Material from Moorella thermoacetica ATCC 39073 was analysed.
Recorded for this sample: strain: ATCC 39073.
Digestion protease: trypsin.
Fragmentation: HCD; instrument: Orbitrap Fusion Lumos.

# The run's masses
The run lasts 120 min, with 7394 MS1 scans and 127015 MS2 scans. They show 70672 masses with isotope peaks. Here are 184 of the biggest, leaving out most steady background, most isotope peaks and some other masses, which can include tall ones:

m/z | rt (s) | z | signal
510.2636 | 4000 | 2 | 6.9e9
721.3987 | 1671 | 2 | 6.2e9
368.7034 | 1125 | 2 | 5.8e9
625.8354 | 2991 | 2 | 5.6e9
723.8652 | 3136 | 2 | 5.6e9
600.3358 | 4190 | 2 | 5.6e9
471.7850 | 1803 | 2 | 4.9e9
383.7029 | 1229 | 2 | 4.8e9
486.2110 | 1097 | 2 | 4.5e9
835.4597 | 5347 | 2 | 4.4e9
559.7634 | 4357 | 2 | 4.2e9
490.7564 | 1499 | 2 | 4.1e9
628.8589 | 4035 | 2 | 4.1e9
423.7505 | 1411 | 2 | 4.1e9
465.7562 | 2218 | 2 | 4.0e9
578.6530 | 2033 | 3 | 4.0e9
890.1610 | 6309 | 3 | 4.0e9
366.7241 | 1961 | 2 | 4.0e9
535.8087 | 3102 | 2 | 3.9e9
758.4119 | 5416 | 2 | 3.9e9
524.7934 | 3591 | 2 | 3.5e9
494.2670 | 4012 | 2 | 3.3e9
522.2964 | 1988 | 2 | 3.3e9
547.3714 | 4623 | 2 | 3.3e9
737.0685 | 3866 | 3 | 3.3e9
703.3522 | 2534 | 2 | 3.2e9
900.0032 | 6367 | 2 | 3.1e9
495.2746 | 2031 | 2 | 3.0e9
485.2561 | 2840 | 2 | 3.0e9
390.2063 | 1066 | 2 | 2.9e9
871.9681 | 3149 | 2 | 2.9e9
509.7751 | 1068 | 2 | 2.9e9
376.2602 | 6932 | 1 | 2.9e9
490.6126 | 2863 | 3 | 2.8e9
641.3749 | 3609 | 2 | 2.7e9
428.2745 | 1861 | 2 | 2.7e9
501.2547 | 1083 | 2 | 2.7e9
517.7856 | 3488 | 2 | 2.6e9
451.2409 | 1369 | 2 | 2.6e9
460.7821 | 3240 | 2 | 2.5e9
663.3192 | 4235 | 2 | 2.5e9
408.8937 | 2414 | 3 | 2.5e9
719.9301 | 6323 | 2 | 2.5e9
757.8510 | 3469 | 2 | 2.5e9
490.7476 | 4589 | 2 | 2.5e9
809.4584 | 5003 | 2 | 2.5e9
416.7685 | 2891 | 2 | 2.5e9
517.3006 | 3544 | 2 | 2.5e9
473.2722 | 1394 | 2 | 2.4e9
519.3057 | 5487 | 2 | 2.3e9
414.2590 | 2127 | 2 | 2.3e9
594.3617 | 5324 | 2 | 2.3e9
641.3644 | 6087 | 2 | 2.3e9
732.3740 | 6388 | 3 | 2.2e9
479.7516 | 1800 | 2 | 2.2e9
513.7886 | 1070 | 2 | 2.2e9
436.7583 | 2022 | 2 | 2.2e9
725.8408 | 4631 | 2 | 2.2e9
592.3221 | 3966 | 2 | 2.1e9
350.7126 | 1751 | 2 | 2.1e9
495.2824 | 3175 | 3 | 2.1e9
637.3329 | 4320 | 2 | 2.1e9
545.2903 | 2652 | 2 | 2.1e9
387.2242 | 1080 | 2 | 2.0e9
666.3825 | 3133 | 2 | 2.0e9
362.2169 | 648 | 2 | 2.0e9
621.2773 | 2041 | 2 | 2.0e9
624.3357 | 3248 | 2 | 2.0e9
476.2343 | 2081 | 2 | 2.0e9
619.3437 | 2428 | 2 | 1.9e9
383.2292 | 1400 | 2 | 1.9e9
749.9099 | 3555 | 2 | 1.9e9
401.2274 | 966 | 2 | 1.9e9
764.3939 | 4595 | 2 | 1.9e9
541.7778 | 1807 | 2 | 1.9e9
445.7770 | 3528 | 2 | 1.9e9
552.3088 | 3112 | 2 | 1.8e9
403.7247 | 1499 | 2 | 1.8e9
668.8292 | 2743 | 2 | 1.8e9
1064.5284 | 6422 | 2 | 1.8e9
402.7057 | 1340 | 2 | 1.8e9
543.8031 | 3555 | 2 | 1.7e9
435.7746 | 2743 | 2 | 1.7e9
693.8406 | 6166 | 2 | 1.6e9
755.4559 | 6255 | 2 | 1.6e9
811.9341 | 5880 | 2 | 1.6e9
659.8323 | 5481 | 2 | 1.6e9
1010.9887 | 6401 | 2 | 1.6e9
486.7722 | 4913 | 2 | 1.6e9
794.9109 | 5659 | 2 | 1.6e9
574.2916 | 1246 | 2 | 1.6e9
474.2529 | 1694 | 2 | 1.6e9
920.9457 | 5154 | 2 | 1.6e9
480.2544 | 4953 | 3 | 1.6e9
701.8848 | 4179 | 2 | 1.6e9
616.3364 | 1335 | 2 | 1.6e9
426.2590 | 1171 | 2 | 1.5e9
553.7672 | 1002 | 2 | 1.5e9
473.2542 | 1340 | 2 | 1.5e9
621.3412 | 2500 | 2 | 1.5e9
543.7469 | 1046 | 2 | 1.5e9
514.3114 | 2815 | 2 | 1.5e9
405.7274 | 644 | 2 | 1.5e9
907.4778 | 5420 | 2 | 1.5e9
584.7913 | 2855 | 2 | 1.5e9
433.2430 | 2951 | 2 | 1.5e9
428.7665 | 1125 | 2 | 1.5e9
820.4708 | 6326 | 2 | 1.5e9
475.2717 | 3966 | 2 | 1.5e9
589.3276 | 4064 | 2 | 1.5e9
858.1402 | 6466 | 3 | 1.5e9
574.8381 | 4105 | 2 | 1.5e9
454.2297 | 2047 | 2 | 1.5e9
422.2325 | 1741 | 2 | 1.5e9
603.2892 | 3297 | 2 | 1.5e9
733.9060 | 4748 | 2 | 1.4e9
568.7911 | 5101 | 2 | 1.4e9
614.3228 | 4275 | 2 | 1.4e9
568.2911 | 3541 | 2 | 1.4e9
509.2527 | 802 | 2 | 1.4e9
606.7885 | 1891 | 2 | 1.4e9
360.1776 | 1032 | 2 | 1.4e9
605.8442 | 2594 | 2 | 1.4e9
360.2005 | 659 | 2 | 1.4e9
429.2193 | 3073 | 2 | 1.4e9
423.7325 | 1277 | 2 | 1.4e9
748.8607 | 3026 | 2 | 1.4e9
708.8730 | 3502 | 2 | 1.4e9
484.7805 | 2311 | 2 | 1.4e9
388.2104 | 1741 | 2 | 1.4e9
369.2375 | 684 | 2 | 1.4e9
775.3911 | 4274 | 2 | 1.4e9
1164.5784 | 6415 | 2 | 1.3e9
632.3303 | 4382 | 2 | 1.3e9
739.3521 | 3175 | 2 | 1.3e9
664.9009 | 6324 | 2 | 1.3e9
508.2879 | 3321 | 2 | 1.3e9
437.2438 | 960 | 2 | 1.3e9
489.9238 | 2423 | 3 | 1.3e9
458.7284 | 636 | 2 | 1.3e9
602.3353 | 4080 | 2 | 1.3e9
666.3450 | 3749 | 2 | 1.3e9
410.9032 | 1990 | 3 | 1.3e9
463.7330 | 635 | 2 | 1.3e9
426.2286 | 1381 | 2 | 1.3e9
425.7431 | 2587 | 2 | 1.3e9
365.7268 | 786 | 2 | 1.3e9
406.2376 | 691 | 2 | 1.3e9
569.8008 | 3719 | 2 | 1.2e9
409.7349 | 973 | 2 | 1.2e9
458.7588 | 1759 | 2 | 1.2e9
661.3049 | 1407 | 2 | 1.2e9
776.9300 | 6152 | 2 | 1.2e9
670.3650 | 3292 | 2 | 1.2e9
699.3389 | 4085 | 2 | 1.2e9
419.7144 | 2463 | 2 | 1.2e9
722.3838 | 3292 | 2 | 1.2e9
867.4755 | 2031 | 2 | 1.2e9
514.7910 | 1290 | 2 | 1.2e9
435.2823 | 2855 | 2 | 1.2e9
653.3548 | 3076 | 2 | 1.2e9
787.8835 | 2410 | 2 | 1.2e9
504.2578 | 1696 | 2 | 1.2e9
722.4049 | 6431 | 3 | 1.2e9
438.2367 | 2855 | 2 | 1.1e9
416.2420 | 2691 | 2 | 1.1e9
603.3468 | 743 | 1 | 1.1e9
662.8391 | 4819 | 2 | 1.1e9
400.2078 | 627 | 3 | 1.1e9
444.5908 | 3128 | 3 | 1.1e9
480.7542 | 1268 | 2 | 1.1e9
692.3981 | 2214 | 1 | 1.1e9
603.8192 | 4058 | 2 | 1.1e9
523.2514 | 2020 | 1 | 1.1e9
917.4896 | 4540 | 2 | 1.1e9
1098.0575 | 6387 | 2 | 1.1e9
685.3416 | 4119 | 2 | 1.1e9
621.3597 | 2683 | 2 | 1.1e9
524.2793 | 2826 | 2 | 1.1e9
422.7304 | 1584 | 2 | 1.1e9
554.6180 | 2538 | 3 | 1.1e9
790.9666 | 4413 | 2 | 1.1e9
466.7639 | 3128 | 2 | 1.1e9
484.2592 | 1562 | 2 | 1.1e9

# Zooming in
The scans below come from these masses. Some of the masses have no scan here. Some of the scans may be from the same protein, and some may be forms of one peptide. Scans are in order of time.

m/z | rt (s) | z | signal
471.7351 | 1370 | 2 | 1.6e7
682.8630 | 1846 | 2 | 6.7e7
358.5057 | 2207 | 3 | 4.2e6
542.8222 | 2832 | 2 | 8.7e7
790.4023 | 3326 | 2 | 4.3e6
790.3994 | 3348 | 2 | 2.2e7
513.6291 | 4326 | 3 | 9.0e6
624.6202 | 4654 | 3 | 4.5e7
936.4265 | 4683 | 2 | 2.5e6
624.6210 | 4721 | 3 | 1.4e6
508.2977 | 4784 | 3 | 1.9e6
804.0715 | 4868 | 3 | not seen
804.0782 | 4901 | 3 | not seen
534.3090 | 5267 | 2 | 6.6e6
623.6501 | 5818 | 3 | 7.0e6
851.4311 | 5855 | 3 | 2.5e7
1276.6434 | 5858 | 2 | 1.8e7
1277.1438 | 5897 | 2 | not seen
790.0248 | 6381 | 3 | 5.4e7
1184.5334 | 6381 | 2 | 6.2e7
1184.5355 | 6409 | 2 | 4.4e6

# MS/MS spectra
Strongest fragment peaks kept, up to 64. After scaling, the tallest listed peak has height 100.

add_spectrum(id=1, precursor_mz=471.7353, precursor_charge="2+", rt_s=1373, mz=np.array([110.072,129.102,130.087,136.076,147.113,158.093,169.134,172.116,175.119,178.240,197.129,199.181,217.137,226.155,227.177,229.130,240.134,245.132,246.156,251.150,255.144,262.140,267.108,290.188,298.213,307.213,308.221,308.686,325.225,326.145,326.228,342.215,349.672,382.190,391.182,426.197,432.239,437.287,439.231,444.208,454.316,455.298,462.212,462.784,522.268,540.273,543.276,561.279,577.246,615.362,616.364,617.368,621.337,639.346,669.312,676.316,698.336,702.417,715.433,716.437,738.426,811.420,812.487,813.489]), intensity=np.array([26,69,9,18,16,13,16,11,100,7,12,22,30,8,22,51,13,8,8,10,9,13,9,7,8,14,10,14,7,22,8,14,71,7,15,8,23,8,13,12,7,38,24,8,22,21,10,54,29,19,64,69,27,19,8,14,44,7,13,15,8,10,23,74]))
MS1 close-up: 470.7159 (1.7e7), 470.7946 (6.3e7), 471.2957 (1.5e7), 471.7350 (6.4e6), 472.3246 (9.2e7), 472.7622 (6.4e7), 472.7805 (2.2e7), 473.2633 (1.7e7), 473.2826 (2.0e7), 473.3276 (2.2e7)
Assigned peaks:
* 110.07 = imm H
* 158.09 = y1-NH3
* 175.12 = y1
* 217.14 = a2
* 245.13 = b2
* 349.67 = y5²⁺
* 382.19 = b3
* 432.24 = y3
* 561.28 = y4
* 698.34 = y5
* 811.42 = y6
ID: MLHEAWR (95%)

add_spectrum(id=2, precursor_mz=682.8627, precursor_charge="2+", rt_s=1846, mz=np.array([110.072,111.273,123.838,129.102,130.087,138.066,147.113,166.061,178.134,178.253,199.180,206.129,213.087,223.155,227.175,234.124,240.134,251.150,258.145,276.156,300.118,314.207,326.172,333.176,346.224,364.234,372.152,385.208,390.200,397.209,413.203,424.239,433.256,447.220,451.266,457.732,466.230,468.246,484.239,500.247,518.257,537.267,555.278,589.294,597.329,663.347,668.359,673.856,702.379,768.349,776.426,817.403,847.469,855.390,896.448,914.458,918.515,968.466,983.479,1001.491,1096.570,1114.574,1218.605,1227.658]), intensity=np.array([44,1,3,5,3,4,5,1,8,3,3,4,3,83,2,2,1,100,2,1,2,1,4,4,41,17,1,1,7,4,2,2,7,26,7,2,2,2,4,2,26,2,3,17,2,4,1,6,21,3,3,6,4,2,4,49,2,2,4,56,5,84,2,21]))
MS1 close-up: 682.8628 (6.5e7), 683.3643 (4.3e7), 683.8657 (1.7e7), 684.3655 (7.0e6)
Assigned peaks:
* 110.07 = imm H
* 129.10 = y1-H2O
* 130.09 = y1-NH3
* 147.11 = y1
* 199.18 = internal LI-CO
* 213.09 = internal PD
* 223.16 = a2
* 227.18 = internal LI
* 251.15 = b2
* 258.15 = y2-H2O
* 276.16 = y2
* 300.12 = internal SPD
* 314.21 = internal LIS
* 326.17 = internal PDL
* 333.18 = y3
* 346.22 = b3-H2O
* 364.23 = b3
* 390.20 = y4
* 397.21 = internal PDLA
* 413.20 = internal ISPD
* 424.24 = b8²⁺
* 433.26 = b4-H2O
* 447.22 = y5
* 451.27 = b4
* 457.73 = y10²⁺
* 468.25 = internal PDLAA
* 500.25 = y6-H2O
* 518.26 = y6
* 589.29 = y7
* 663.35 = b6
* 673.86 = parent-H2O²⁺
* 702.38 = y8
* 776.43 = b7
* 817.40 = y9
* 847.47 = b8
* 896.45 = y10-H2O
* 914.46 = y10
* 983.48 = y11-H2O
* 1001.49 = y11
* 1096.57 = y12-H2O
* 1114.57 = y12
* 1218.61 = b13
* 1227.66 = y13
ID: HLISPDLAAGGGEK (99%)

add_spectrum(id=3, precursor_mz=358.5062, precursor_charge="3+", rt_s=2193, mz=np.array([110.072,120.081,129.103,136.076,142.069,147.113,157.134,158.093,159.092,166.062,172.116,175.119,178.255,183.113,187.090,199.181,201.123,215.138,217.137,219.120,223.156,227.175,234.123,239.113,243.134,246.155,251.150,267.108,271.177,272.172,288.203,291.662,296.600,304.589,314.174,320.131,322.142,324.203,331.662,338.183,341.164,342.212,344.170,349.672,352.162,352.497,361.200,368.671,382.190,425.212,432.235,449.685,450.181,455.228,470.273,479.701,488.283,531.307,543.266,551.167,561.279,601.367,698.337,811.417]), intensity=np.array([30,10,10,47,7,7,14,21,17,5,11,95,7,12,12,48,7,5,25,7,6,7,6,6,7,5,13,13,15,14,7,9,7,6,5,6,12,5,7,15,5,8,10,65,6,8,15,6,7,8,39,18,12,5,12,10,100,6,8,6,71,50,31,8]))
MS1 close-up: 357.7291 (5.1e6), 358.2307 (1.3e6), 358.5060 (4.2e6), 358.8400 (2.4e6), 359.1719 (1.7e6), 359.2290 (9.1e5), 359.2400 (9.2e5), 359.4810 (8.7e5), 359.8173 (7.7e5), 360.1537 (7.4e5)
Compared with scan 1, the neutral mass is about 131.04 Da heavier. Shared peaks include scan 1's y1, y3, y4, y5, y5²⁺ and y6.
Assigned peaks:
* 110.07 = imm H
* 158.09 = y1-NH3
* 159.09 = imm W
* 175.12 = y1
* 344.17 = y2-NH3
* 349.67 = y5²⁺
* 361.20 = y2
* 382.19 = internal MLH
* 432.24 = y3
* 543.27 = y4-H2O
* 561.28 = y4
* 698.34 = y5
* 811.42 = y6
ID: MMLHEAWR (99%)

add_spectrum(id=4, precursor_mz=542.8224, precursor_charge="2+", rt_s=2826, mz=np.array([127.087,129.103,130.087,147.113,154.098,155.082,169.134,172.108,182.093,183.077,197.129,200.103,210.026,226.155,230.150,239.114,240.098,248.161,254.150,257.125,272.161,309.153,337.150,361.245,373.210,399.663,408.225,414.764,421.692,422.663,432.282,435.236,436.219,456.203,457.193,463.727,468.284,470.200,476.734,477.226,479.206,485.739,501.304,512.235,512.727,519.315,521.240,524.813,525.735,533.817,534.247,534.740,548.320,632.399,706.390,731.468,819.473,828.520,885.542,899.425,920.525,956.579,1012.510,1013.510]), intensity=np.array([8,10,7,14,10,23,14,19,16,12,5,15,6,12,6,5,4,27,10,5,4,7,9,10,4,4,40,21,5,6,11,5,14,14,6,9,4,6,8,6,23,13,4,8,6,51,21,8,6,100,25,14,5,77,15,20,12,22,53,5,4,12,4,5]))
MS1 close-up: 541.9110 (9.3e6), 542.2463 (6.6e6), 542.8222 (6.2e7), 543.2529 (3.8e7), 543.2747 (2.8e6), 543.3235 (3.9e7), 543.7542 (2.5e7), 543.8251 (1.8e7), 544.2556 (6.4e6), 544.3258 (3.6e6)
Assigned peaks:
* 127.09 = internal GP-CO
* 129.10 = y1-H2O
* 130.09 = y1-NH3
* 147.11 = y1
* 155.08 = internal GP
* 169.13 = internal PV-CO
* 172.11 = a2
* 182.09 = b2-H2O
* 183.08 = b2-NH3
* 197.13 = internal PV
* 200.10 = b2
* 230.15 = y2-H2O
* 239.11 = b3-H2O
* 240.10 = b3-NH3
* 248.16 = y2
* 254.15 = internal GPV
* 257.13 = b3
* 272.16 = internal LSA
* 337.15 = b4-NH3
* 361.25 = y3
* 373.21 = internal SALT
* 414.76 = y8²⁺
* 432.28 = y4
* 435.24 = b5-H2O
* 436.22 = b5-NH3
* 468.28 = internal PVLSA
* 501.30 = y5-H2O
* 519.32 = y5
* 533.82 = parent-H2O²⁺
* 548.32 = b6-H2O
* 632.40 = y6
* 706.39 = b8-H2O
* 731.47 = y7
* 819.47 = b9-H2O
* 828.52 = y8
* 885.54 = y9
* 920.53 = b10-H2O
* 956.58 = y10
ID: QAGPVLSALTK (99%)

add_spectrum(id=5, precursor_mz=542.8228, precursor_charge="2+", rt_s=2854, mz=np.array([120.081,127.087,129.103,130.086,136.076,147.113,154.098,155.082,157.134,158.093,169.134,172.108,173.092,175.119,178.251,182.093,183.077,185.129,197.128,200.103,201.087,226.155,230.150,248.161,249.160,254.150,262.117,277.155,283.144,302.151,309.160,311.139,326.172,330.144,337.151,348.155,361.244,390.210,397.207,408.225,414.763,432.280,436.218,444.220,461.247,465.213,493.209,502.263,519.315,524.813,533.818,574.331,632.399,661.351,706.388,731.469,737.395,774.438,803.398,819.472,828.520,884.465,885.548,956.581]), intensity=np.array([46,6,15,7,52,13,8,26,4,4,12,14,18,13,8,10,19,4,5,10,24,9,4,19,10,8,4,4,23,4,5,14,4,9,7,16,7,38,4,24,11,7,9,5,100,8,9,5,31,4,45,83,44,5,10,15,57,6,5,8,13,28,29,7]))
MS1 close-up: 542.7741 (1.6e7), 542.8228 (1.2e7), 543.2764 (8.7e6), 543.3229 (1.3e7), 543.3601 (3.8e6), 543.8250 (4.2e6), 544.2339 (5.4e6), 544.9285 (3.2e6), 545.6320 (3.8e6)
The same precursor as scan 4 and at about the same time. Shared peaks include scan 4's y4, y5, y6, y7, y8, y8²⁺, y9 and y10.
Assigned peaks:
* 129.10 = y1-H2O
* 130.09 = y1-NH3
* 147.11 = y1
* 172.11 = a2
* 182.09 = b2-H2O
* 183.08 = b2-NH3
* 200.10 = b2
* 230.15 = y2-H2O
* 248.16 = y2
* 254.15 = internal GPV
* 337.15 = b4-NH3
* 361.24 = y3
* 414.76 = y8²⁺
* 432.28 = y4
* 436.22 = b5-NH3
* 519.32 = y5
* 533.82 = parent-H2O²⁺
* 632.40 = y6
* 706.39 = b8-H2O
* 731.47 = y7
* 819.47 = b9-H2O
* 828.52 = y8
* 885.55 = y9
* 956.58 = y10
ID: QAGPVLSALTK (99%)

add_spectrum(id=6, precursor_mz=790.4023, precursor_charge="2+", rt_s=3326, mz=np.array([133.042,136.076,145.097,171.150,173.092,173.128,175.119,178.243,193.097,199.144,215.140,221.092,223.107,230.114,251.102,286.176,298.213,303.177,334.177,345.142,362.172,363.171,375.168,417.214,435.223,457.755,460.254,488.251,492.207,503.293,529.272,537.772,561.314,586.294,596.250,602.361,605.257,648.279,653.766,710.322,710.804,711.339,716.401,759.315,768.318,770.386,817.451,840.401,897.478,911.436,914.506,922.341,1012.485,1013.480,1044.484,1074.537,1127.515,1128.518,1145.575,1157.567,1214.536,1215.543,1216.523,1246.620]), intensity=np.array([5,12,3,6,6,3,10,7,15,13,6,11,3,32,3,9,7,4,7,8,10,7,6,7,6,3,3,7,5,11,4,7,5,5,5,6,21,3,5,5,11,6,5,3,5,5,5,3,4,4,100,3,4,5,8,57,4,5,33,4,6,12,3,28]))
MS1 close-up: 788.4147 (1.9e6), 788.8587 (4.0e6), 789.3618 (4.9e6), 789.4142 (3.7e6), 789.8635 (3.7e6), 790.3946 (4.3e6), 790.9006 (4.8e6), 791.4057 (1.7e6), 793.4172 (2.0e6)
Assigned peaks:
* 133.04 = imm C(cam)
* 136.08 = imm Y
* 145.10 = internal TA-CO
* 173.09 = internal TA
* 175.12 = y1
* 193.10 = a2
* 215.14 = internal LT
* 221.09 = b2
* 286.18 = internal LTA
* 334.18 = b3
* 417.21 = b4-H2O
* 435.22 = b4
* 457.76 = y9²⁺
* 488.25 = b5-H2O
* 503.29 = y5
* 537.77 = y10²⁺
* 602.36 = y6
* 648.28 = b6-H2O
* 716.40 = y7
* 817.45 = y8
* 897.48 = y9-NH3
* 914.51 = y9
* 1074.54 = y10
* 1145.58 = y11
* 1246.62 = y12
ID: GYLTAC(+57.02)PTNVGTGLR (99%)

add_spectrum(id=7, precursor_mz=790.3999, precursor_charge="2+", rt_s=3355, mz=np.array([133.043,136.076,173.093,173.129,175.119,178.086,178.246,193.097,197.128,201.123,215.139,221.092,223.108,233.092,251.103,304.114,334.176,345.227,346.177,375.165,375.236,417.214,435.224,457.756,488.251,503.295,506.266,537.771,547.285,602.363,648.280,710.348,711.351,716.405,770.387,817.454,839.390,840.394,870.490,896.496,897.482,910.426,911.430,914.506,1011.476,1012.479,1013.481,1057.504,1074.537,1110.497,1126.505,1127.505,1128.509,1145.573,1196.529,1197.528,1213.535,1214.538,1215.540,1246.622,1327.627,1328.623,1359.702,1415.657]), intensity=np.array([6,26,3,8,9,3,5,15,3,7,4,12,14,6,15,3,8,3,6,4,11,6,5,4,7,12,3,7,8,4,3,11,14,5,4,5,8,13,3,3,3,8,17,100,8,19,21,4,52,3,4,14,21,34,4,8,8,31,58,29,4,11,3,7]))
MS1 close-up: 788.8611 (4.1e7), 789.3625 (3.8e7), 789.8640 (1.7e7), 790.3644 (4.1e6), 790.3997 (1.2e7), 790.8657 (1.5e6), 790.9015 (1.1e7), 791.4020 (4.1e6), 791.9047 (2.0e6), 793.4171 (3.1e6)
The same precursor as scan 6 and at about the same time. The peaks in common include that scan's y7, y8, y9, y9²⁺, y10, y10²⁺, y11 and y12.
Assigned peaks:
* 133.04 = imm C(cam)
* 136.08 = imm Y
* 173.09 = internal TA
* 175.12 = y1
* 193.10 = a2
* 197.13 = internal LT-H2O
* 215.14 = internal LT
* 221.09 = b2
* 334.18 = b3
* 345.23 = y3
* 417.21 = b4-H2O
* 435.22 = b4
* 457.76 = y9²⁺
* 488.25 = b5-H2O
* 503.30 = y5
* 506.27 = b5
* 537.77 = y10²⁺
* 602.36 = y6
* 648.28 = b6-H2O
* 716.41 = y7
* 817.45 = y8
* 896.50 = y9-H2O
* 897.48 = y9-NH3
* 914.51 = y9
* 1057.50 = y10-NH3
* 1074.54 = y10
* 1145.57 = y11
* 1246.62 = y12
* 1359.70 = y13
ID: GYLTAC(+57.02)PTNVGTGLR (99%)
Probable co-eluting peptide: YSISDTAEYGDVTR (2+), giving b2 251.10, y3 375.24, y5 547.29, y6 710.35, y7 839.39, y8 910.43, y9 1011.48, y10 1126.51, y11 1213.54

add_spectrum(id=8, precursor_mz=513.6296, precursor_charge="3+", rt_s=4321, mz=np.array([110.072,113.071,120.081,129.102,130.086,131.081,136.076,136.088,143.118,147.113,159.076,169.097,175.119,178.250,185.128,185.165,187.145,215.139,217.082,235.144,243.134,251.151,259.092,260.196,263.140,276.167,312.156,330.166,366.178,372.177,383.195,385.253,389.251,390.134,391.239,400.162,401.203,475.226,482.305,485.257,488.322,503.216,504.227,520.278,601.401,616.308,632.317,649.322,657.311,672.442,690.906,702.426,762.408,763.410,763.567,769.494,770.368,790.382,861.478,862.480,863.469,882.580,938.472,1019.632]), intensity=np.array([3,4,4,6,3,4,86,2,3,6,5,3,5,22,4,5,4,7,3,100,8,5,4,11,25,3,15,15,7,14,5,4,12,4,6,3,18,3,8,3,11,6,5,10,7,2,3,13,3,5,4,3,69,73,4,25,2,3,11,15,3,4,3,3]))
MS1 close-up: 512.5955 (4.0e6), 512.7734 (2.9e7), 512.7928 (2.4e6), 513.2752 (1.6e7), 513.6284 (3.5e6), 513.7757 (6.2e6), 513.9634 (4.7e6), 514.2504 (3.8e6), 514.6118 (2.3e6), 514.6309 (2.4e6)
Assigned peaks:
* 110.07 = imm H
* 131.08 = a2
* 159.08 = b2
* 175.12 = y1
* 276.17 = y2
* 385.25 = y7²⁺
* 389.25 = y3
* 488.32 = y4
* 601.40 = y5
* 657.31 = b6
* 672.44 = y6
* 690.91 = y12²⁺
* 769.49 = y7
* 882.58 = y8
* 938.47 = b9
* 1019.63 = y9
ID: ASTM(+15.99)LHLPALVLTR (90%)
Probable co-eluting peptide: YVLEEMLK (2+), giving y1 147.11, y2 260.20, b2 263.14, y3 391.24, y4 520.28, y5 649.32, y6 762.41, y7 861.48

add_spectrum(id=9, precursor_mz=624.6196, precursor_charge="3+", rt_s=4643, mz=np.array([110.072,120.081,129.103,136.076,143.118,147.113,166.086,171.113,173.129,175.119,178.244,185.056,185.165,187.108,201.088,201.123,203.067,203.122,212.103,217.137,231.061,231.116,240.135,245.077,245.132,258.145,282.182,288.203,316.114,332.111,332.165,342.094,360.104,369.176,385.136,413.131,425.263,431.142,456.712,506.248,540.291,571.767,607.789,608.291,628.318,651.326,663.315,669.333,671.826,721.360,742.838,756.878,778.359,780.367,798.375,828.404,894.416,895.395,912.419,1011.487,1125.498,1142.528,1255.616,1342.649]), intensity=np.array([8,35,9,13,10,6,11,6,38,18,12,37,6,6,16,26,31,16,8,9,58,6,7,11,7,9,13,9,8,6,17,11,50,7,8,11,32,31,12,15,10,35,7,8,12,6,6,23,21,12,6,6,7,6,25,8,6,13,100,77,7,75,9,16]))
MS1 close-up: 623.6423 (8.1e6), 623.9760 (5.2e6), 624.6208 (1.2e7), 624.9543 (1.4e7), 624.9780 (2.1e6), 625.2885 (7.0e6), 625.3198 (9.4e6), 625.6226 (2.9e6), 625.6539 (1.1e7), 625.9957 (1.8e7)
Assigned peaks:
* 110.07 = imm H
* 143.12 = internal AV-CO
* 171.11 = internal AV
* 173.13 = internal SI-CO
* 175.12 = y1
* 187.11 = internal VS
* 201.09 = internal EA
* 201.12 = internal SI
* 203.07 = a2
* 203.12 = internal MV-CO
* 217.14 = internal IM-CO
* 231.06 = b2
* 231.12 = internal MV
* 240.14 = internal AVS-H2O
* 245.08 = internal DE
* 245.13 = internal IM
* 258.15 = internal AVS
* 288.20 = y2
* 316.11 = internal DEA
* 332.11 = a3
* 332.17 = internal SIM
* 342.09 = b3-H2O
* 360.10 = b3
* 413.13 = b4-H2O
* 425.26 = y3
* 431.14 = b4
* 456.71 = y7²⁺
* 506.25 = y8²⁺
* 540.29 = y4
* 571.77 = y9²⁺
* 651.33 = y5-H2O
* 663.32 = y11-NH3²⁺
* 669.33 = y5
* 671.83 = y11²⁺
* 721.36 = y12²⁺
* 756.88 = y13²⁺
* 780.37 = y6-H2O
* 798.38 = y6
* 894.42 = y7-H2O
* 895.40 = y7-NH3
* 912.42 = y7
* 1011.49 = y8
* 1125.50 = y9-NH3
* 1142.53 = y9
* 1255.62 = y10
* 1342.65 = y11
ID: DDEAVSIMVNEEDHLR (99%)

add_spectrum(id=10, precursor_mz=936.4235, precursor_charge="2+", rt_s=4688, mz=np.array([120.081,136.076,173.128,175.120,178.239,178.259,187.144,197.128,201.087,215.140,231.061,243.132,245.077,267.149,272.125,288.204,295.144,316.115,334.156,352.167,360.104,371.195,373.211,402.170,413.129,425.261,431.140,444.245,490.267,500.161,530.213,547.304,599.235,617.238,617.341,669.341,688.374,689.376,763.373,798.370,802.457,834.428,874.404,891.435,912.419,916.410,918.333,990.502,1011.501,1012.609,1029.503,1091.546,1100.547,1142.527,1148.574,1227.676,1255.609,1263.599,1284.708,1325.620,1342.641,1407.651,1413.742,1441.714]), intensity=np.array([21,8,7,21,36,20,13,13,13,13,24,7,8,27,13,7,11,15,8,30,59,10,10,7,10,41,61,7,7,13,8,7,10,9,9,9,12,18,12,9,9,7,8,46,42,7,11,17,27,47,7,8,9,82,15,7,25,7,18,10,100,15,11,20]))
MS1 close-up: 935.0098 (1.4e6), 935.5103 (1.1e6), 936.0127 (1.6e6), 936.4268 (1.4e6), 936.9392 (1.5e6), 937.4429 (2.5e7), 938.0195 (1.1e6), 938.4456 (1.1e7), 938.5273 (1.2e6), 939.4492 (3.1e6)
The same neutral mass as scan 9, in a different charge state. The peaks in common include scan 9's y3, y5, y6, y7, y8, y9, y10 and y11.
Assigned peaks:
* 175.12 = y1
* 201.09 = internal EA
* 231.06 = b2
* 245.08 = internal DE
* 288.20 = y2
* 316.12 = internal DEA
* 360.10 = b3
* 413.13 = b4-H2O
* 425.26 = y3
* 431.14 = b4
* 530.21 = b5
* 599.24 = b6-H2O
* 617.24 = b6
* 669.34 = y5
* 798.37 = y6
* 912.42 = y7
* 1011.50 = y8
* 1142.53 = y9
* 1255.61 = y10
* 1325.62 = y11-NH3
* 1342.64 = y11
* 1441.71 = y12
ID: DDEAVSIMVNEEDHLR (99%)

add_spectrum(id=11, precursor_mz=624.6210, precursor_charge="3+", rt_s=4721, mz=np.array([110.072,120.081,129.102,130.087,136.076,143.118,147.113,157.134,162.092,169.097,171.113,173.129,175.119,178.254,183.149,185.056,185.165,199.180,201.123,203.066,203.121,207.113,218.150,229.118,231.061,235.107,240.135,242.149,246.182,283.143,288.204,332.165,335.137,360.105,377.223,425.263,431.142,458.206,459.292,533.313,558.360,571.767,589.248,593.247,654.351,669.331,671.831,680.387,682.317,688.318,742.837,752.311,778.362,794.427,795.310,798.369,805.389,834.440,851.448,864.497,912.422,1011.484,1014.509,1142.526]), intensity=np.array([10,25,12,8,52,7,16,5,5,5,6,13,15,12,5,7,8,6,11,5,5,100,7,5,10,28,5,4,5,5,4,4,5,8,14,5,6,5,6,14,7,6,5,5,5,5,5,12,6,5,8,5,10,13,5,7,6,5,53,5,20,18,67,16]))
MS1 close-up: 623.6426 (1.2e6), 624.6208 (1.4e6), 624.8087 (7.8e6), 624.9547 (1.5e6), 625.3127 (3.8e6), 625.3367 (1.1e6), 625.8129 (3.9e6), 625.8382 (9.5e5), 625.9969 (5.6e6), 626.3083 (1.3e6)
Same precursor as scan 9. The peaks in common include scan 9's y3, y5, y6, y7, y8, y9, y9²⁺ and y11²⁺.
Assigned peaks:
* 110.07 = imm H
* 175.12 = y1
* 203.07 = a2
* 231.06 = b2
* 288.20 = y2
* 360.11 = b3
* 425.26 = y3
* 431.14 = b4
* 571.77 = y9²⁺
* 669.33 = y5
* 671.83 = y11²⁺
* 798.37 = y6
* 912.42 = y7
* 1011.48 = y8
* 1142.53 = y9
ID: DDEAVSIMVNEEDHLR (99%)
Probable co-eluting peptide: SFYGNFGVMVK (2+), giving y1 147.11, b2 235.11, y2 246.18, y3 377.22, y5 533.31, y7 794.43, y8 851.45, y9 1014.51

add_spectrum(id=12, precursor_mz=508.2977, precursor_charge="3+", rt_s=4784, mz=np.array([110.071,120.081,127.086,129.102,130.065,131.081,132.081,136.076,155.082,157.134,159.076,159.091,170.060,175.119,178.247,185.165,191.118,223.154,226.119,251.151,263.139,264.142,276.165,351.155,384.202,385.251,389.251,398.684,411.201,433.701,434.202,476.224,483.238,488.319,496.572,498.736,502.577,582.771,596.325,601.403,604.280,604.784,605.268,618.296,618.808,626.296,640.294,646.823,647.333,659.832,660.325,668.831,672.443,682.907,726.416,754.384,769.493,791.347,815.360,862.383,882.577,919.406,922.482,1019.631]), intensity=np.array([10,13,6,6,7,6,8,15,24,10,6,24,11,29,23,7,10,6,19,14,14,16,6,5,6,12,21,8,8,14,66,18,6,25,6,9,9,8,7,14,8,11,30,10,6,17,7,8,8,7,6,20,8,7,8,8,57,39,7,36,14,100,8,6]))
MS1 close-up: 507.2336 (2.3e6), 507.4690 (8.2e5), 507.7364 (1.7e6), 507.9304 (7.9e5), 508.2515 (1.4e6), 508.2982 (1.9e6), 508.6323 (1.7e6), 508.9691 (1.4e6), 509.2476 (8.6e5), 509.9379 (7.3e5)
Against scan 8, the neutral mass is about 16.00 Da lighter. Shared peaks include scan 8's y3, y4, y5, y6, y7, y7²⁺, y8 and y9. Moved by the same mass, divided by the ion's charge: that scan's b9 to 922.48, y12²⁺ to 682.91.
Assigned peaks:
* 110.07 = imm H
* 131.08 = a2
* 159.08 = b2
* 175.12 = y1
* 276.17 = y2
* 385.25 = y7²⁺
* 389.25 = y3
* 483.24 = internal TMLH
* 488.32 = y4
* 601.40 = y5
* 672.44 = y6
* 682.91 = y12²⁺
* 726.42 = y13²⁺
* 754.38 = b7
* 769.49 = y7
* 882.58 = y8
* 922.48 = b9
* 1019.63 = y9
ID: ASTMLHLPALVLTR (99%)

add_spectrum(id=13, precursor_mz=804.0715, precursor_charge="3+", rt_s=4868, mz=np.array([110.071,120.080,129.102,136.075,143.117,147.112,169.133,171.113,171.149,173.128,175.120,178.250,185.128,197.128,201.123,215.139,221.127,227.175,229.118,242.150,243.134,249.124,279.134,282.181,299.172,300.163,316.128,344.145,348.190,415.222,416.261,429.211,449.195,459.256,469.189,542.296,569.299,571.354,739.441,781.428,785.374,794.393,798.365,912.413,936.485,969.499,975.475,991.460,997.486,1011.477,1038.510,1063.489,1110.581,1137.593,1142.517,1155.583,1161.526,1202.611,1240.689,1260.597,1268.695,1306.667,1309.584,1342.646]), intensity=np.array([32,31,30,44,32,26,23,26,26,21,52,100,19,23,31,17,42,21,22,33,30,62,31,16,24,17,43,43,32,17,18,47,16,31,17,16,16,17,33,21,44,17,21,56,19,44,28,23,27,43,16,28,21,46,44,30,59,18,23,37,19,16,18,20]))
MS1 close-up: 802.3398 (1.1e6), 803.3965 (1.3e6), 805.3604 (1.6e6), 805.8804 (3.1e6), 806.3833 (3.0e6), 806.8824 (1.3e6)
Compared with scan 11, this peptide measures about 538.35 Da heavier. Shared peaks include that scan's y1, y6, y7, y8 and y9. Moved by the same mass: scan 11's b4 to 969.50 (b9 here).
Assigned peaks:
* 110.07 = imm H
* 143.12 = a2
* 171.11 = b2
* 175.12 = y1
* 569.30 = b11-H2O²⁺
* 798.37 = y6
* 912.41 = y7
* 969.50 = b9
* 1011.48 = y8
* 1137.59 = b11-H2O
* 1142.52 = y9
* 1155.58 = b11
* 1240.69 = a12
* 1268.70 = b12
* 1342.65 = y11
ID: AVVLRDDEAVSIMVNEEDHLR (90%)

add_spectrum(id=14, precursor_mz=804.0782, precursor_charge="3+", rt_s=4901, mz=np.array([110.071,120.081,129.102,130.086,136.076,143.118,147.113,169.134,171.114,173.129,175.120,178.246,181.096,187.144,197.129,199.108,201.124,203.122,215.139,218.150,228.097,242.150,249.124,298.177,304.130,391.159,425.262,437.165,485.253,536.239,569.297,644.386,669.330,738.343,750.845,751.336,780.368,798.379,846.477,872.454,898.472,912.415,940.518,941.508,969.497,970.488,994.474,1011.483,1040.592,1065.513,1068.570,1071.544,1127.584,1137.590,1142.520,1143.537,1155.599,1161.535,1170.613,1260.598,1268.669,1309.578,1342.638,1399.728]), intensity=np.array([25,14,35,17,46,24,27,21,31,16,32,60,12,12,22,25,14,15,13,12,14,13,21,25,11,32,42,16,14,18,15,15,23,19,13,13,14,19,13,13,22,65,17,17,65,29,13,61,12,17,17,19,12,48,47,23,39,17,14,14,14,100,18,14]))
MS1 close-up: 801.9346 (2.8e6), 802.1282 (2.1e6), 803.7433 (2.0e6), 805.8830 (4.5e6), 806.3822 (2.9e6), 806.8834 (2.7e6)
Same precursor as scan 13. Recurring here: that scan's b11, b12, y1, y6, y7, y8, y9 and y11.
Assigned peaks:
* 110.07 = imm H
* 143.12 = a2
* 171.11 = b2
* 173.13 = internal SI-CO
* 175.12 = y1
* 201.12 = internal SI
* 425.26 = y3
* 485.25 = b9²⁺
* 569.30 = b11-H2O²⁺
* 669.33 = y5
* 780.37 = y6-H2O
* 798.38 = y6
* 898.47 = b8
* 912.42 = y7
* 941.51 = a9
* 969.50 = b9
* 1011.48 = y8
* 1068.57 = b10
* 1137.59 = b11-H2O
* 1142.52 = y9
* 1155.60 = b11
* 1268.67 = b12
* 1342.64 = y11
* 1399.73 = b13
ID: AVVLRDDEAVSIMVNEEDHLR (90%)

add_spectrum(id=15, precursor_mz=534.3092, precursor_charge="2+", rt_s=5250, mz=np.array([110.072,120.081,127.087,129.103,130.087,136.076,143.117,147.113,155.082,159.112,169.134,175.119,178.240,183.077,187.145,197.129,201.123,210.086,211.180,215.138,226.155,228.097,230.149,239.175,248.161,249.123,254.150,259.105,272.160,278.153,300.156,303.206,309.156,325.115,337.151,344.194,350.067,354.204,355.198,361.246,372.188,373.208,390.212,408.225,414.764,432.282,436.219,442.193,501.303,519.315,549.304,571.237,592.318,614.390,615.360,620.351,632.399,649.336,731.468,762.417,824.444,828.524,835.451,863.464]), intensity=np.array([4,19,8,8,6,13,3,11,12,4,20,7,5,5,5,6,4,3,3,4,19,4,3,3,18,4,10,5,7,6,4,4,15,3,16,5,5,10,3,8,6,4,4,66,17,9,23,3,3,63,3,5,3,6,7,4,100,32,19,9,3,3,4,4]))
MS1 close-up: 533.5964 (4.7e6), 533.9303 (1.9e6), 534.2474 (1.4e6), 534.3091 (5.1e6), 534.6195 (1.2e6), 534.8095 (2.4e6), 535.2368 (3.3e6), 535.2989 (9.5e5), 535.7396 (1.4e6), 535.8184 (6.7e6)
Relative to scan 4, the neutral mass is about 17.03 Da lighter. Shared peaks include scan 4's y2, y3, y4, y5, y6, y7, y8 and y8²⁺. Shifted by that mass: scan 4's b2 to 183.08.
Assigned peaks:
* 129.10 = y1-H2O
* 130.09 = y1-NH3
* 147.11 = y1
* 155.08 = a2
* 169.13 = internal PV-CO
* 183.08 = b2
* 187.15 = internal LT-CO
* 197.13 = internal PV
* 201.12 = internal LS
* 215.14 = internal LT
* 230.15 = y2-H2O
* 248.16 = y2
* 254.15 = internal GPV
* 272.16 = internal LSA
* 309.16 = a4
* 337.15 = b4
* 361.25 = y3
* 373.21 = internal SALT
* 408.23 = a5
* 414.76 = y8²⁺
* 432.28 = y4
* 436.22 = b5
* 501.30 = y5-H2O
* 519.32 = y5
* 549.30 = b6
* 614.39 = y6-H2O
* 632.40 = y6
* 731.47 = y7
* 828.52 = y8
ID: (-17.03)-QAGPVLSALTK (99%)
Probable co-eluting peptide: DGTSVEFTIGSNIMK (3+), giving y2 278.15, y5 592.32, y6 649.34, y7 762.42, y8 863.46

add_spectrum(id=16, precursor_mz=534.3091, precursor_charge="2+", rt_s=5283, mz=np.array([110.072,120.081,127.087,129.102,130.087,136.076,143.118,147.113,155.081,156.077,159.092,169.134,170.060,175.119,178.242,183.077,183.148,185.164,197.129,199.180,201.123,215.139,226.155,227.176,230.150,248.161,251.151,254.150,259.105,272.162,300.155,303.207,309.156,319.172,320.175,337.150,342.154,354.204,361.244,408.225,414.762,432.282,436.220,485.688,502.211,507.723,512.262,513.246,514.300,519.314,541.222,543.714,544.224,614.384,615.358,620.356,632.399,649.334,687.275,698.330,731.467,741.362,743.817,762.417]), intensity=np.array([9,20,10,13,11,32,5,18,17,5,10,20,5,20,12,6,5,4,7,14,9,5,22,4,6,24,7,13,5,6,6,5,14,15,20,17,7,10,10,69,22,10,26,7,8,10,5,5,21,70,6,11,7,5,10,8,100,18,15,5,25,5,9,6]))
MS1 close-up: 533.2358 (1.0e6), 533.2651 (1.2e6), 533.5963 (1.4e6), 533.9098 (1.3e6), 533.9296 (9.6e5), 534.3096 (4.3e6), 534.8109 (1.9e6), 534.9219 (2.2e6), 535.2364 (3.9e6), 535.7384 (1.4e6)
The same precursor as scan 15. The peaks in common include that scan's y1, y2, y3, y4, y5, y6, y7 and y8²⁺.
Assigned peaks:
* 129.10 = y1-H2O
* 130.09 = y1-NH3
* 147.11 = y1
* 155.08 = a2
* 169.13 = internal PV-CO
* 183.08 = b2
* 197.13 = internal PV
* 201.12 = internal LS
* 215.14 = internal LT
* 230.15 = y2-H2O
* 248.16 = y2
* 254.15 = internal GPV
* 272.16 = internal LSA
* 309.16 = a4
* 337.15 = b4
* 361.24 = y3
* 408.23 = a5
* 414.76 = y8²⁺
* 432.28 = y4
* 436.22 = b5
* 519.31 = y5
* 614.38 = y6-H2O
* 632.40 = y6
* 731.47 = y7
ID: (-17.03)-QAGPVLSALTK (99%)

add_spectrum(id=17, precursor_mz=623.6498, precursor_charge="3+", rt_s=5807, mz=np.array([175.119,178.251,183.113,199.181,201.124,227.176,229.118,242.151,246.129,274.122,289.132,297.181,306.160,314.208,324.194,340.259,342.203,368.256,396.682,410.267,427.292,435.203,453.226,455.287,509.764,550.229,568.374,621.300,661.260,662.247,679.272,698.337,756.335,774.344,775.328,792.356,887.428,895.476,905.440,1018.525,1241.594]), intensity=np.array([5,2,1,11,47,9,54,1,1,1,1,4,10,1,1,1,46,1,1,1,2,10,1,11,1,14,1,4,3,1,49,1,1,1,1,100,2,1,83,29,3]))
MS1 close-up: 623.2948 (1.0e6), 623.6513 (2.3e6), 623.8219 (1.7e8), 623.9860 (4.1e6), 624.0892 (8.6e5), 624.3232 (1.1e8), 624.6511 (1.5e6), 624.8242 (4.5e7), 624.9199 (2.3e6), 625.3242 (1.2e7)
Assigned peaks:
* 175.12 = y1
* 242.15 = b2
* 621.30 = y10²⁺
* 698.34 = y5
* 1241.59 = y10
ID: LQC(+57.02)LLPAMMLHEAWR (90%)
Probable co-eluting peptide: DLLLLEDEMR (2+), giving b2 229.12, y2 306.16, b3 342.20, y3 435.20, b4 455.29, y4 550.23, b5 568.37, y5 679.27, y6 792.36, y7 905.44, y8 1018.53

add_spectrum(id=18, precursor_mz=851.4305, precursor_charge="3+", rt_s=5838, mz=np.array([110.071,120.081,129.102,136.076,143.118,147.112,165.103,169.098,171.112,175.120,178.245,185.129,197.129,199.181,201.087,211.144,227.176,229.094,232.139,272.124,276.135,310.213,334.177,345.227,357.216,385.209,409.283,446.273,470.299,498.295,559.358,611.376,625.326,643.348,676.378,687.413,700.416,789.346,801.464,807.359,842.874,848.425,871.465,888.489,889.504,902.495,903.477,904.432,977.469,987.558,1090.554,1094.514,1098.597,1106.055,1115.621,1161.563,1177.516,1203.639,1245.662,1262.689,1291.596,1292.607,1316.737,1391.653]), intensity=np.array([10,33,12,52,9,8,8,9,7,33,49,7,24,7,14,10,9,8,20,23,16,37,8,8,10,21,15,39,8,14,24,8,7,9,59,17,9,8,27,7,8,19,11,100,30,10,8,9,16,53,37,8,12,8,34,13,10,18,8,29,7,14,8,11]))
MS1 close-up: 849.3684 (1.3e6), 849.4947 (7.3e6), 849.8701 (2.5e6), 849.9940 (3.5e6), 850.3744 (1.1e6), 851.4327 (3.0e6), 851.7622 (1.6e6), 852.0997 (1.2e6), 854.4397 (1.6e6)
Assigned peaks:
* 120.08 = imm F
* 136.08 = imm Y
* 143.12 = a2
* 171.11 = b2
* 175.12 = y1
* 232.14 = y2
* 276.14 = internal FQ
* 334.18 = b3
* 345.23 = y3
* 446.27 = y4
* 559.36 = y5
* 687.41 = y6
* 789.35 = b8-H2O
* 801.46 = y7
* 807.36 = b8
* 871.47 = y8-NH3
* 888.49 = y8
* 987.56 = y9
* 1098.60 = y10-NH3
* 1115.62 = y10
* 1177.52 = b12
* 1245.66 = y11-NH3
* 1262.69 = y11
ID: GLYGEGTEAQGNIFQVSNQITLGR (99%)
Probable co-eluting peptide: AEALLILEGDPYVAAR (2+), giving b2 201.09, b3 272.12, b4 385.21, b5 498.30, b6 611.38, y6 676.38, y8 848.43, y9 977.47, y10 1090.55, y11 1203.64

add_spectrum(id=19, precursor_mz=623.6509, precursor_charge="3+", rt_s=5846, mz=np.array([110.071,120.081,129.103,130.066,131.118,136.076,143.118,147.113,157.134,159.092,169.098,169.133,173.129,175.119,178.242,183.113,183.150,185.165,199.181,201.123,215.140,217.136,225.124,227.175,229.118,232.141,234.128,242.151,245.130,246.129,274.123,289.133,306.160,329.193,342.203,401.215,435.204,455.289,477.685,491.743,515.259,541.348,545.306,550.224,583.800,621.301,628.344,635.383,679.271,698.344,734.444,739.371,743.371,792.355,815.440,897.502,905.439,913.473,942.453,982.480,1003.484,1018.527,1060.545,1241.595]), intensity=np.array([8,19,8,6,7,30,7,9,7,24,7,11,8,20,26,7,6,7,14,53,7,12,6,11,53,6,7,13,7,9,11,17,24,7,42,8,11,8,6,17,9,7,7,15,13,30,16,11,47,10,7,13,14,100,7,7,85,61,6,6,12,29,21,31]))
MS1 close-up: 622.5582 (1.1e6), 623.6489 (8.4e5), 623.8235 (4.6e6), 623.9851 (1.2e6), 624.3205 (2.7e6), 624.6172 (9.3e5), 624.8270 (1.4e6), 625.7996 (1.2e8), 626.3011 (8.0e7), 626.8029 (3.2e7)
Same precursor as scan 17. Recurring here: that scan's b2, y1, y5, y10 and y10²⁺.
Assigned peaks:
* 110.07 = imm H
* 159.09 = imm W
* 175.12 = y1
* 225.12 = b2-NH3
* 242.15 = b2
* 515.26 = b4
* 621.30 = y10²⁺
* 628.34 = b5
* 698.34 = y5
* 942.45 = y7
* 1241.60 = y10
ID: LQC(+57.02)LLPAMMLHEAWR (90%)
Probable co-eluting peptide: DLLLLEDEMR (2+), giving b2 229.12, y2 306.16, b3 342.20, y3 435.20, b4 455.29, y5 679.27, y6 792.36, y7 905.44, y8 1018.53

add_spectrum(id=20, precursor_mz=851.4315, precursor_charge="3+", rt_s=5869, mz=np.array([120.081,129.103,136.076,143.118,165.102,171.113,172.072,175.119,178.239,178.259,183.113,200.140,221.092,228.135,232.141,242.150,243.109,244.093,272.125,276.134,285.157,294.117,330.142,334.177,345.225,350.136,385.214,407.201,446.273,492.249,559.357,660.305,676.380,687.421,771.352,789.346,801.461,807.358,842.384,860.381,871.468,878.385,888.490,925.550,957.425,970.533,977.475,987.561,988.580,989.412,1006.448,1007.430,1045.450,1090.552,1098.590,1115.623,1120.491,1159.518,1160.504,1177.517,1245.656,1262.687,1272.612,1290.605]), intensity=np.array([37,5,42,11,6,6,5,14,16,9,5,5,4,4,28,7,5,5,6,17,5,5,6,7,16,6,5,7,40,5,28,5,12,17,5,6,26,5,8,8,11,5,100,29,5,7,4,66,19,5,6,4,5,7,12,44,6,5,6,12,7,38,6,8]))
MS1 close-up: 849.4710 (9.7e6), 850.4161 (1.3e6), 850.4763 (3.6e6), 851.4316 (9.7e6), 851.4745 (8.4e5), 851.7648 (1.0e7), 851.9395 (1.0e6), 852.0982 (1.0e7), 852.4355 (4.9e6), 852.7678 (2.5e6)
The same precursor as scan 18. Shared peaks include scan 18's y4, y5, y6, y7, y8, y9, y10 and y11.
Assigned peaks:
* 120.08 = imm F
* 136.08 = imm Y
* 143.12 = a2
* 171.11 = b2
* 172.07 = internal GN
* 175.12 = y1
* 200.14 = internal NI-CO
* 221.09 = internal YG
* 228.14 = internal NI
* 232.14 = y2
* 242.15 = internal QI
* 243.11 = internal NQ
* 244.09 = internal GEG
* 276.13 = internal FQ
* 285.16 = internal GNI
* 330.14 = internal SNQ
* 334.18 = b3
* 345.23 = y3
* 350.14 = internal YGE
* 446.27 = y4
* 559.36 = y5
* 660.31 = b7-H2O
* 687.42 = y6
* 789.35 = b8-H2O
* 801.46 = y7
* 807.36 = b8
* 860.38 = b9-H2O
* 871.47 = y8-NH3
* 878.39 = b9
* 888.49 = y8
* 970.53 = y9-NH3
* 987.56 = y9
* 1006.45 = b10
* 1098.59 = y10-NH3
* 1115.62 = y10
* 1177.52 = b12
* 1245.66 = y11-NH3
* 1262.69 = y11
* 1290.61 = b13
ID: GLYGEGTEAQGNIFQVSNQITLGR (99%)

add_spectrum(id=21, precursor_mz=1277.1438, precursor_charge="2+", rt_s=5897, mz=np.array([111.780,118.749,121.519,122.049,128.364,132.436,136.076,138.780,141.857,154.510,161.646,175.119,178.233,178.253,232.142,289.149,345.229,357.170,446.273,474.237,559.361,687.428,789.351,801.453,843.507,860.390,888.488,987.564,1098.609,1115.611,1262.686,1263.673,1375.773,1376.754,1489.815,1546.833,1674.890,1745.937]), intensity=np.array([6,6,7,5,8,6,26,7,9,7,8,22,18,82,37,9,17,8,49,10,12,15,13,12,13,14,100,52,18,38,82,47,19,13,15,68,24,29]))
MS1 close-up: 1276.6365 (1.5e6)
Assigned peaks:
* 136.08 = imm Y
* 175.12 = y1
* 232.14 = y2
* 345.23 = y3
* 446.27 = y4
* 559.36 = y5
* 687.43 = y6
* 789.35 = b8-H2O
* 801.45 = y7
* 860.39 = b9-H2O
* 888.49 = y8
* 987.56 = y9
* 1098.61 = y10-NH3
* 1115.61 = y10
* 1262.69 = y11
* 1375.77 = y12
* 1489.82 = y13
* 1546.83 = y14
* 1674.89 = y15
* 1745.94 = y16
ID: GLYGEGTEAQGNIFQVSNQITLGR as its M+1 isotope (99%)

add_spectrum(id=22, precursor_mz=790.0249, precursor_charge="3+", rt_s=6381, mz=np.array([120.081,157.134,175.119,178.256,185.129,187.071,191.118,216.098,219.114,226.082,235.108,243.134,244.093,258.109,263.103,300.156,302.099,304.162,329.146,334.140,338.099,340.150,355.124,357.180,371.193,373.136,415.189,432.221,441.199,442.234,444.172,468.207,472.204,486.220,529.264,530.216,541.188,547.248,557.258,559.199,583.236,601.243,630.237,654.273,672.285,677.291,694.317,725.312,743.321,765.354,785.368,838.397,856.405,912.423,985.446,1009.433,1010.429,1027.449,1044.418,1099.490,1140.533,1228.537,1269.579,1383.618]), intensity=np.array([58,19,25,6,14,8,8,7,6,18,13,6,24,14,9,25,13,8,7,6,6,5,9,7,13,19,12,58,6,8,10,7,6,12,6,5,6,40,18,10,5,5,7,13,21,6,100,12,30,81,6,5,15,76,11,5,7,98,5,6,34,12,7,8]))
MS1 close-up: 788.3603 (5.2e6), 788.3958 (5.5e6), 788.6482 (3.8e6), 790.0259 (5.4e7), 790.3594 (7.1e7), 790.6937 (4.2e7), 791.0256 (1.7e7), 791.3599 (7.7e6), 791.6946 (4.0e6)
Assigned peaks:
* 120.08 = imm F
* 157.13 = a2
* 175.12 = y1
* 185.13 = b2
* 187.07 = internal AD
* 191.12 = internal FA-CO
* 216.10 = internal EN-CO
* 219.11 = internal FA
* 226.08 = internal EN-H2O
* 235.11 = internal DF-CO
* 243.13 = internal LE
* 244.09 = internal EN
* 258.11 = internal QE
* 263.10 = internal DF
* 300.16 = b3
* 302.10 = internal ADD
* 304.16 = y2
* 329.15 = internal ADAA
* 334.14 = internal DFA
* 355.12 = internal ENE-H2O
* 357.18 = internal LEN
* 371.19 = b4
* 373.14 = internal ENE
* 432.22 = y3
* 442.23 = b5
* 472.20 = internal NELD
* 486.22 = internal LENE
* 529.26 = a6
* 530.22 = y4-NH3
* 547.25 = y4
* 557.26 = b6
* 654.27 = b7-H2O
* 672.29 = b7
* 677.29 = y5-NH3
* 694.32 = y5
* 725.31 = b8-H2O
* 743.32 = b8
* 765.35 = y6
* 838.40 = b9-H2O
* 856.41 = b9
* 912.42 = y7
* 985.45 = b10
* 1009.43 = y8-H2O
* 1010.43 = y8-NH3
* 1027.45 = y8
* 1099.49 = b11
* 1140.53 = y9
* 1228.54 = b12
* 1269.58 = y10
* 1383.62 = y11
ID: LADAADDALENELDFAFDQER (99%)

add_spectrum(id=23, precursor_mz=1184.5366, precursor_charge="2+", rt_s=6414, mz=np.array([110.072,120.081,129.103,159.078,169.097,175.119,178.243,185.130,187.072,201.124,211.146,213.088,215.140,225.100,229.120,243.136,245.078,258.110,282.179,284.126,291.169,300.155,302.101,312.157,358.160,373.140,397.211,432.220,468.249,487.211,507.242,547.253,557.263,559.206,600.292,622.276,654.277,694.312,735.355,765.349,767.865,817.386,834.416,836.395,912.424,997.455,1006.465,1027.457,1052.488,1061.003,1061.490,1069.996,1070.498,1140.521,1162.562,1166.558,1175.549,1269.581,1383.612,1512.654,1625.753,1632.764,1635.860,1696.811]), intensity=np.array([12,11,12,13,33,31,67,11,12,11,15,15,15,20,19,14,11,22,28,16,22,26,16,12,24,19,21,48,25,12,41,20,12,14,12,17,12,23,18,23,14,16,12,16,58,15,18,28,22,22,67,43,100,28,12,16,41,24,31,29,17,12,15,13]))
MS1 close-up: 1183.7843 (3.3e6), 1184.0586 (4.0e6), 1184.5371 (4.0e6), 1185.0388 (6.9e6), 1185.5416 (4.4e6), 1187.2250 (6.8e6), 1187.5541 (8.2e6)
Same neutral mass as scan 22, at another charge. The peaks in common include that scan's y4, y5, y6, y7, y8, y9, y10 and y11.
Assigned peaks:
* 120.08 = imm F
* 175.12 = y1
* 185.13 = b2
* 258.11 = internal ADA
* 300.16 = b3
* 302.10 = internal ADD
* 358.16 = internal ELD
* 432.22 = y3
* 547.25 = y4
* 557.26 = b6
* 654.28 = b7-H2O
* 694.31 = y5
* 765.35 = y6
* 912.42 = y7
* 1027.46 = y8
* 1140.52 = y9
* 1175.55 = parent-H2O²⁺
* 1269.58 = y10
* 1383.61 = y11
* 1512.65 = y12
* 1625.75 = y13
* 1696.81 = y14
ID: LADAADDALENELDFAFDQER (99%)

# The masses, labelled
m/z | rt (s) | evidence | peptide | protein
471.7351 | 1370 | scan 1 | MLHEAWR | mcsB
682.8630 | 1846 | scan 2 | HLISPDLAAGGGEK | mcsB
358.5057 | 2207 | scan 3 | MMLHEAWR | mcsB
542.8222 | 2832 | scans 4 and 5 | QAGPVLSALTK | mcsB
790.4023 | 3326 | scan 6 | GYLTAC(+57.02)PTNVGTGLR | mcsB
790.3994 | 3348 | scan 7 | GYLTAC(+57.02)PTNVGTGLR | mcsB
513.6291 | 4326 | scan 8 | ASTM(+15.99)LHLPALVLTR | mcsB
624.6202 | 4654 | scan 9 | DDEAVSIMVNEEDHLR | mcsB
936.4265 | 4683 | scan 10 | DDEAVSIMVNEEDHLR | mcsB
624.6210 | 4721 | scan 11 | DDEAVSIMVNEEDHLR | mcsB
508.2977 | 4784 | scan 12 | ASTMLHLPALVLTR | mcsB
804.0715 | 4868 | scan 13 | AVVLRDDEAVSIMVNEEDHLR | mcsB
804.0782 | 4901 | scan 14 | AVVLRDDEAVSIMVNEEDHLR | mcsB
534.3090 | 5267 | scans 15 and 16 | (-17.03)-QAGPVLSALTK | mcsB
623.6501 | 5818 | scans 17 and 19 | LQC(+57.02)LLPAMMLHEAWR | mcsB
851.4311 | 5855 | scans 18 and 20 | GLYGEGTEAQGNIFQVSNQITLGR | mcsB
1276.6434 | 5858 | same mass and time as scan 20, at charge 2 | GLYGEGTEAQGNIFQVSNQITLGR | mcsB
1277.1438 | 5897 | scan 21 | GLYGEGTEAQGNIFQVSNQITLGR as its M+1 isotope | mcsB
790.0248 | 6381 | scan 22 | LADAADDALENELDFAFDQER | mcsB
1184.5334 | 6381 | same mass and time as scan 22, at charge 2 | LADAADDALENELDFAFDQER | mcsB
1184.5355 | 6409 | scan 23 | LADAADDALENELDFAFDQER | mcsB

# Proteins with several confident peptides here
- Scans 1, 2, 3, 4, 5, 6, 7, 8, 9, 10, 11, 12, 13, 14, 15, 16, 17, 18, 19, 20, 21, 22 and 23: 11 peptides of Protein-arginine kinase (mcsB, Q2RM40). These scans cover residues 90-200 and 207-230 of its 350 residues.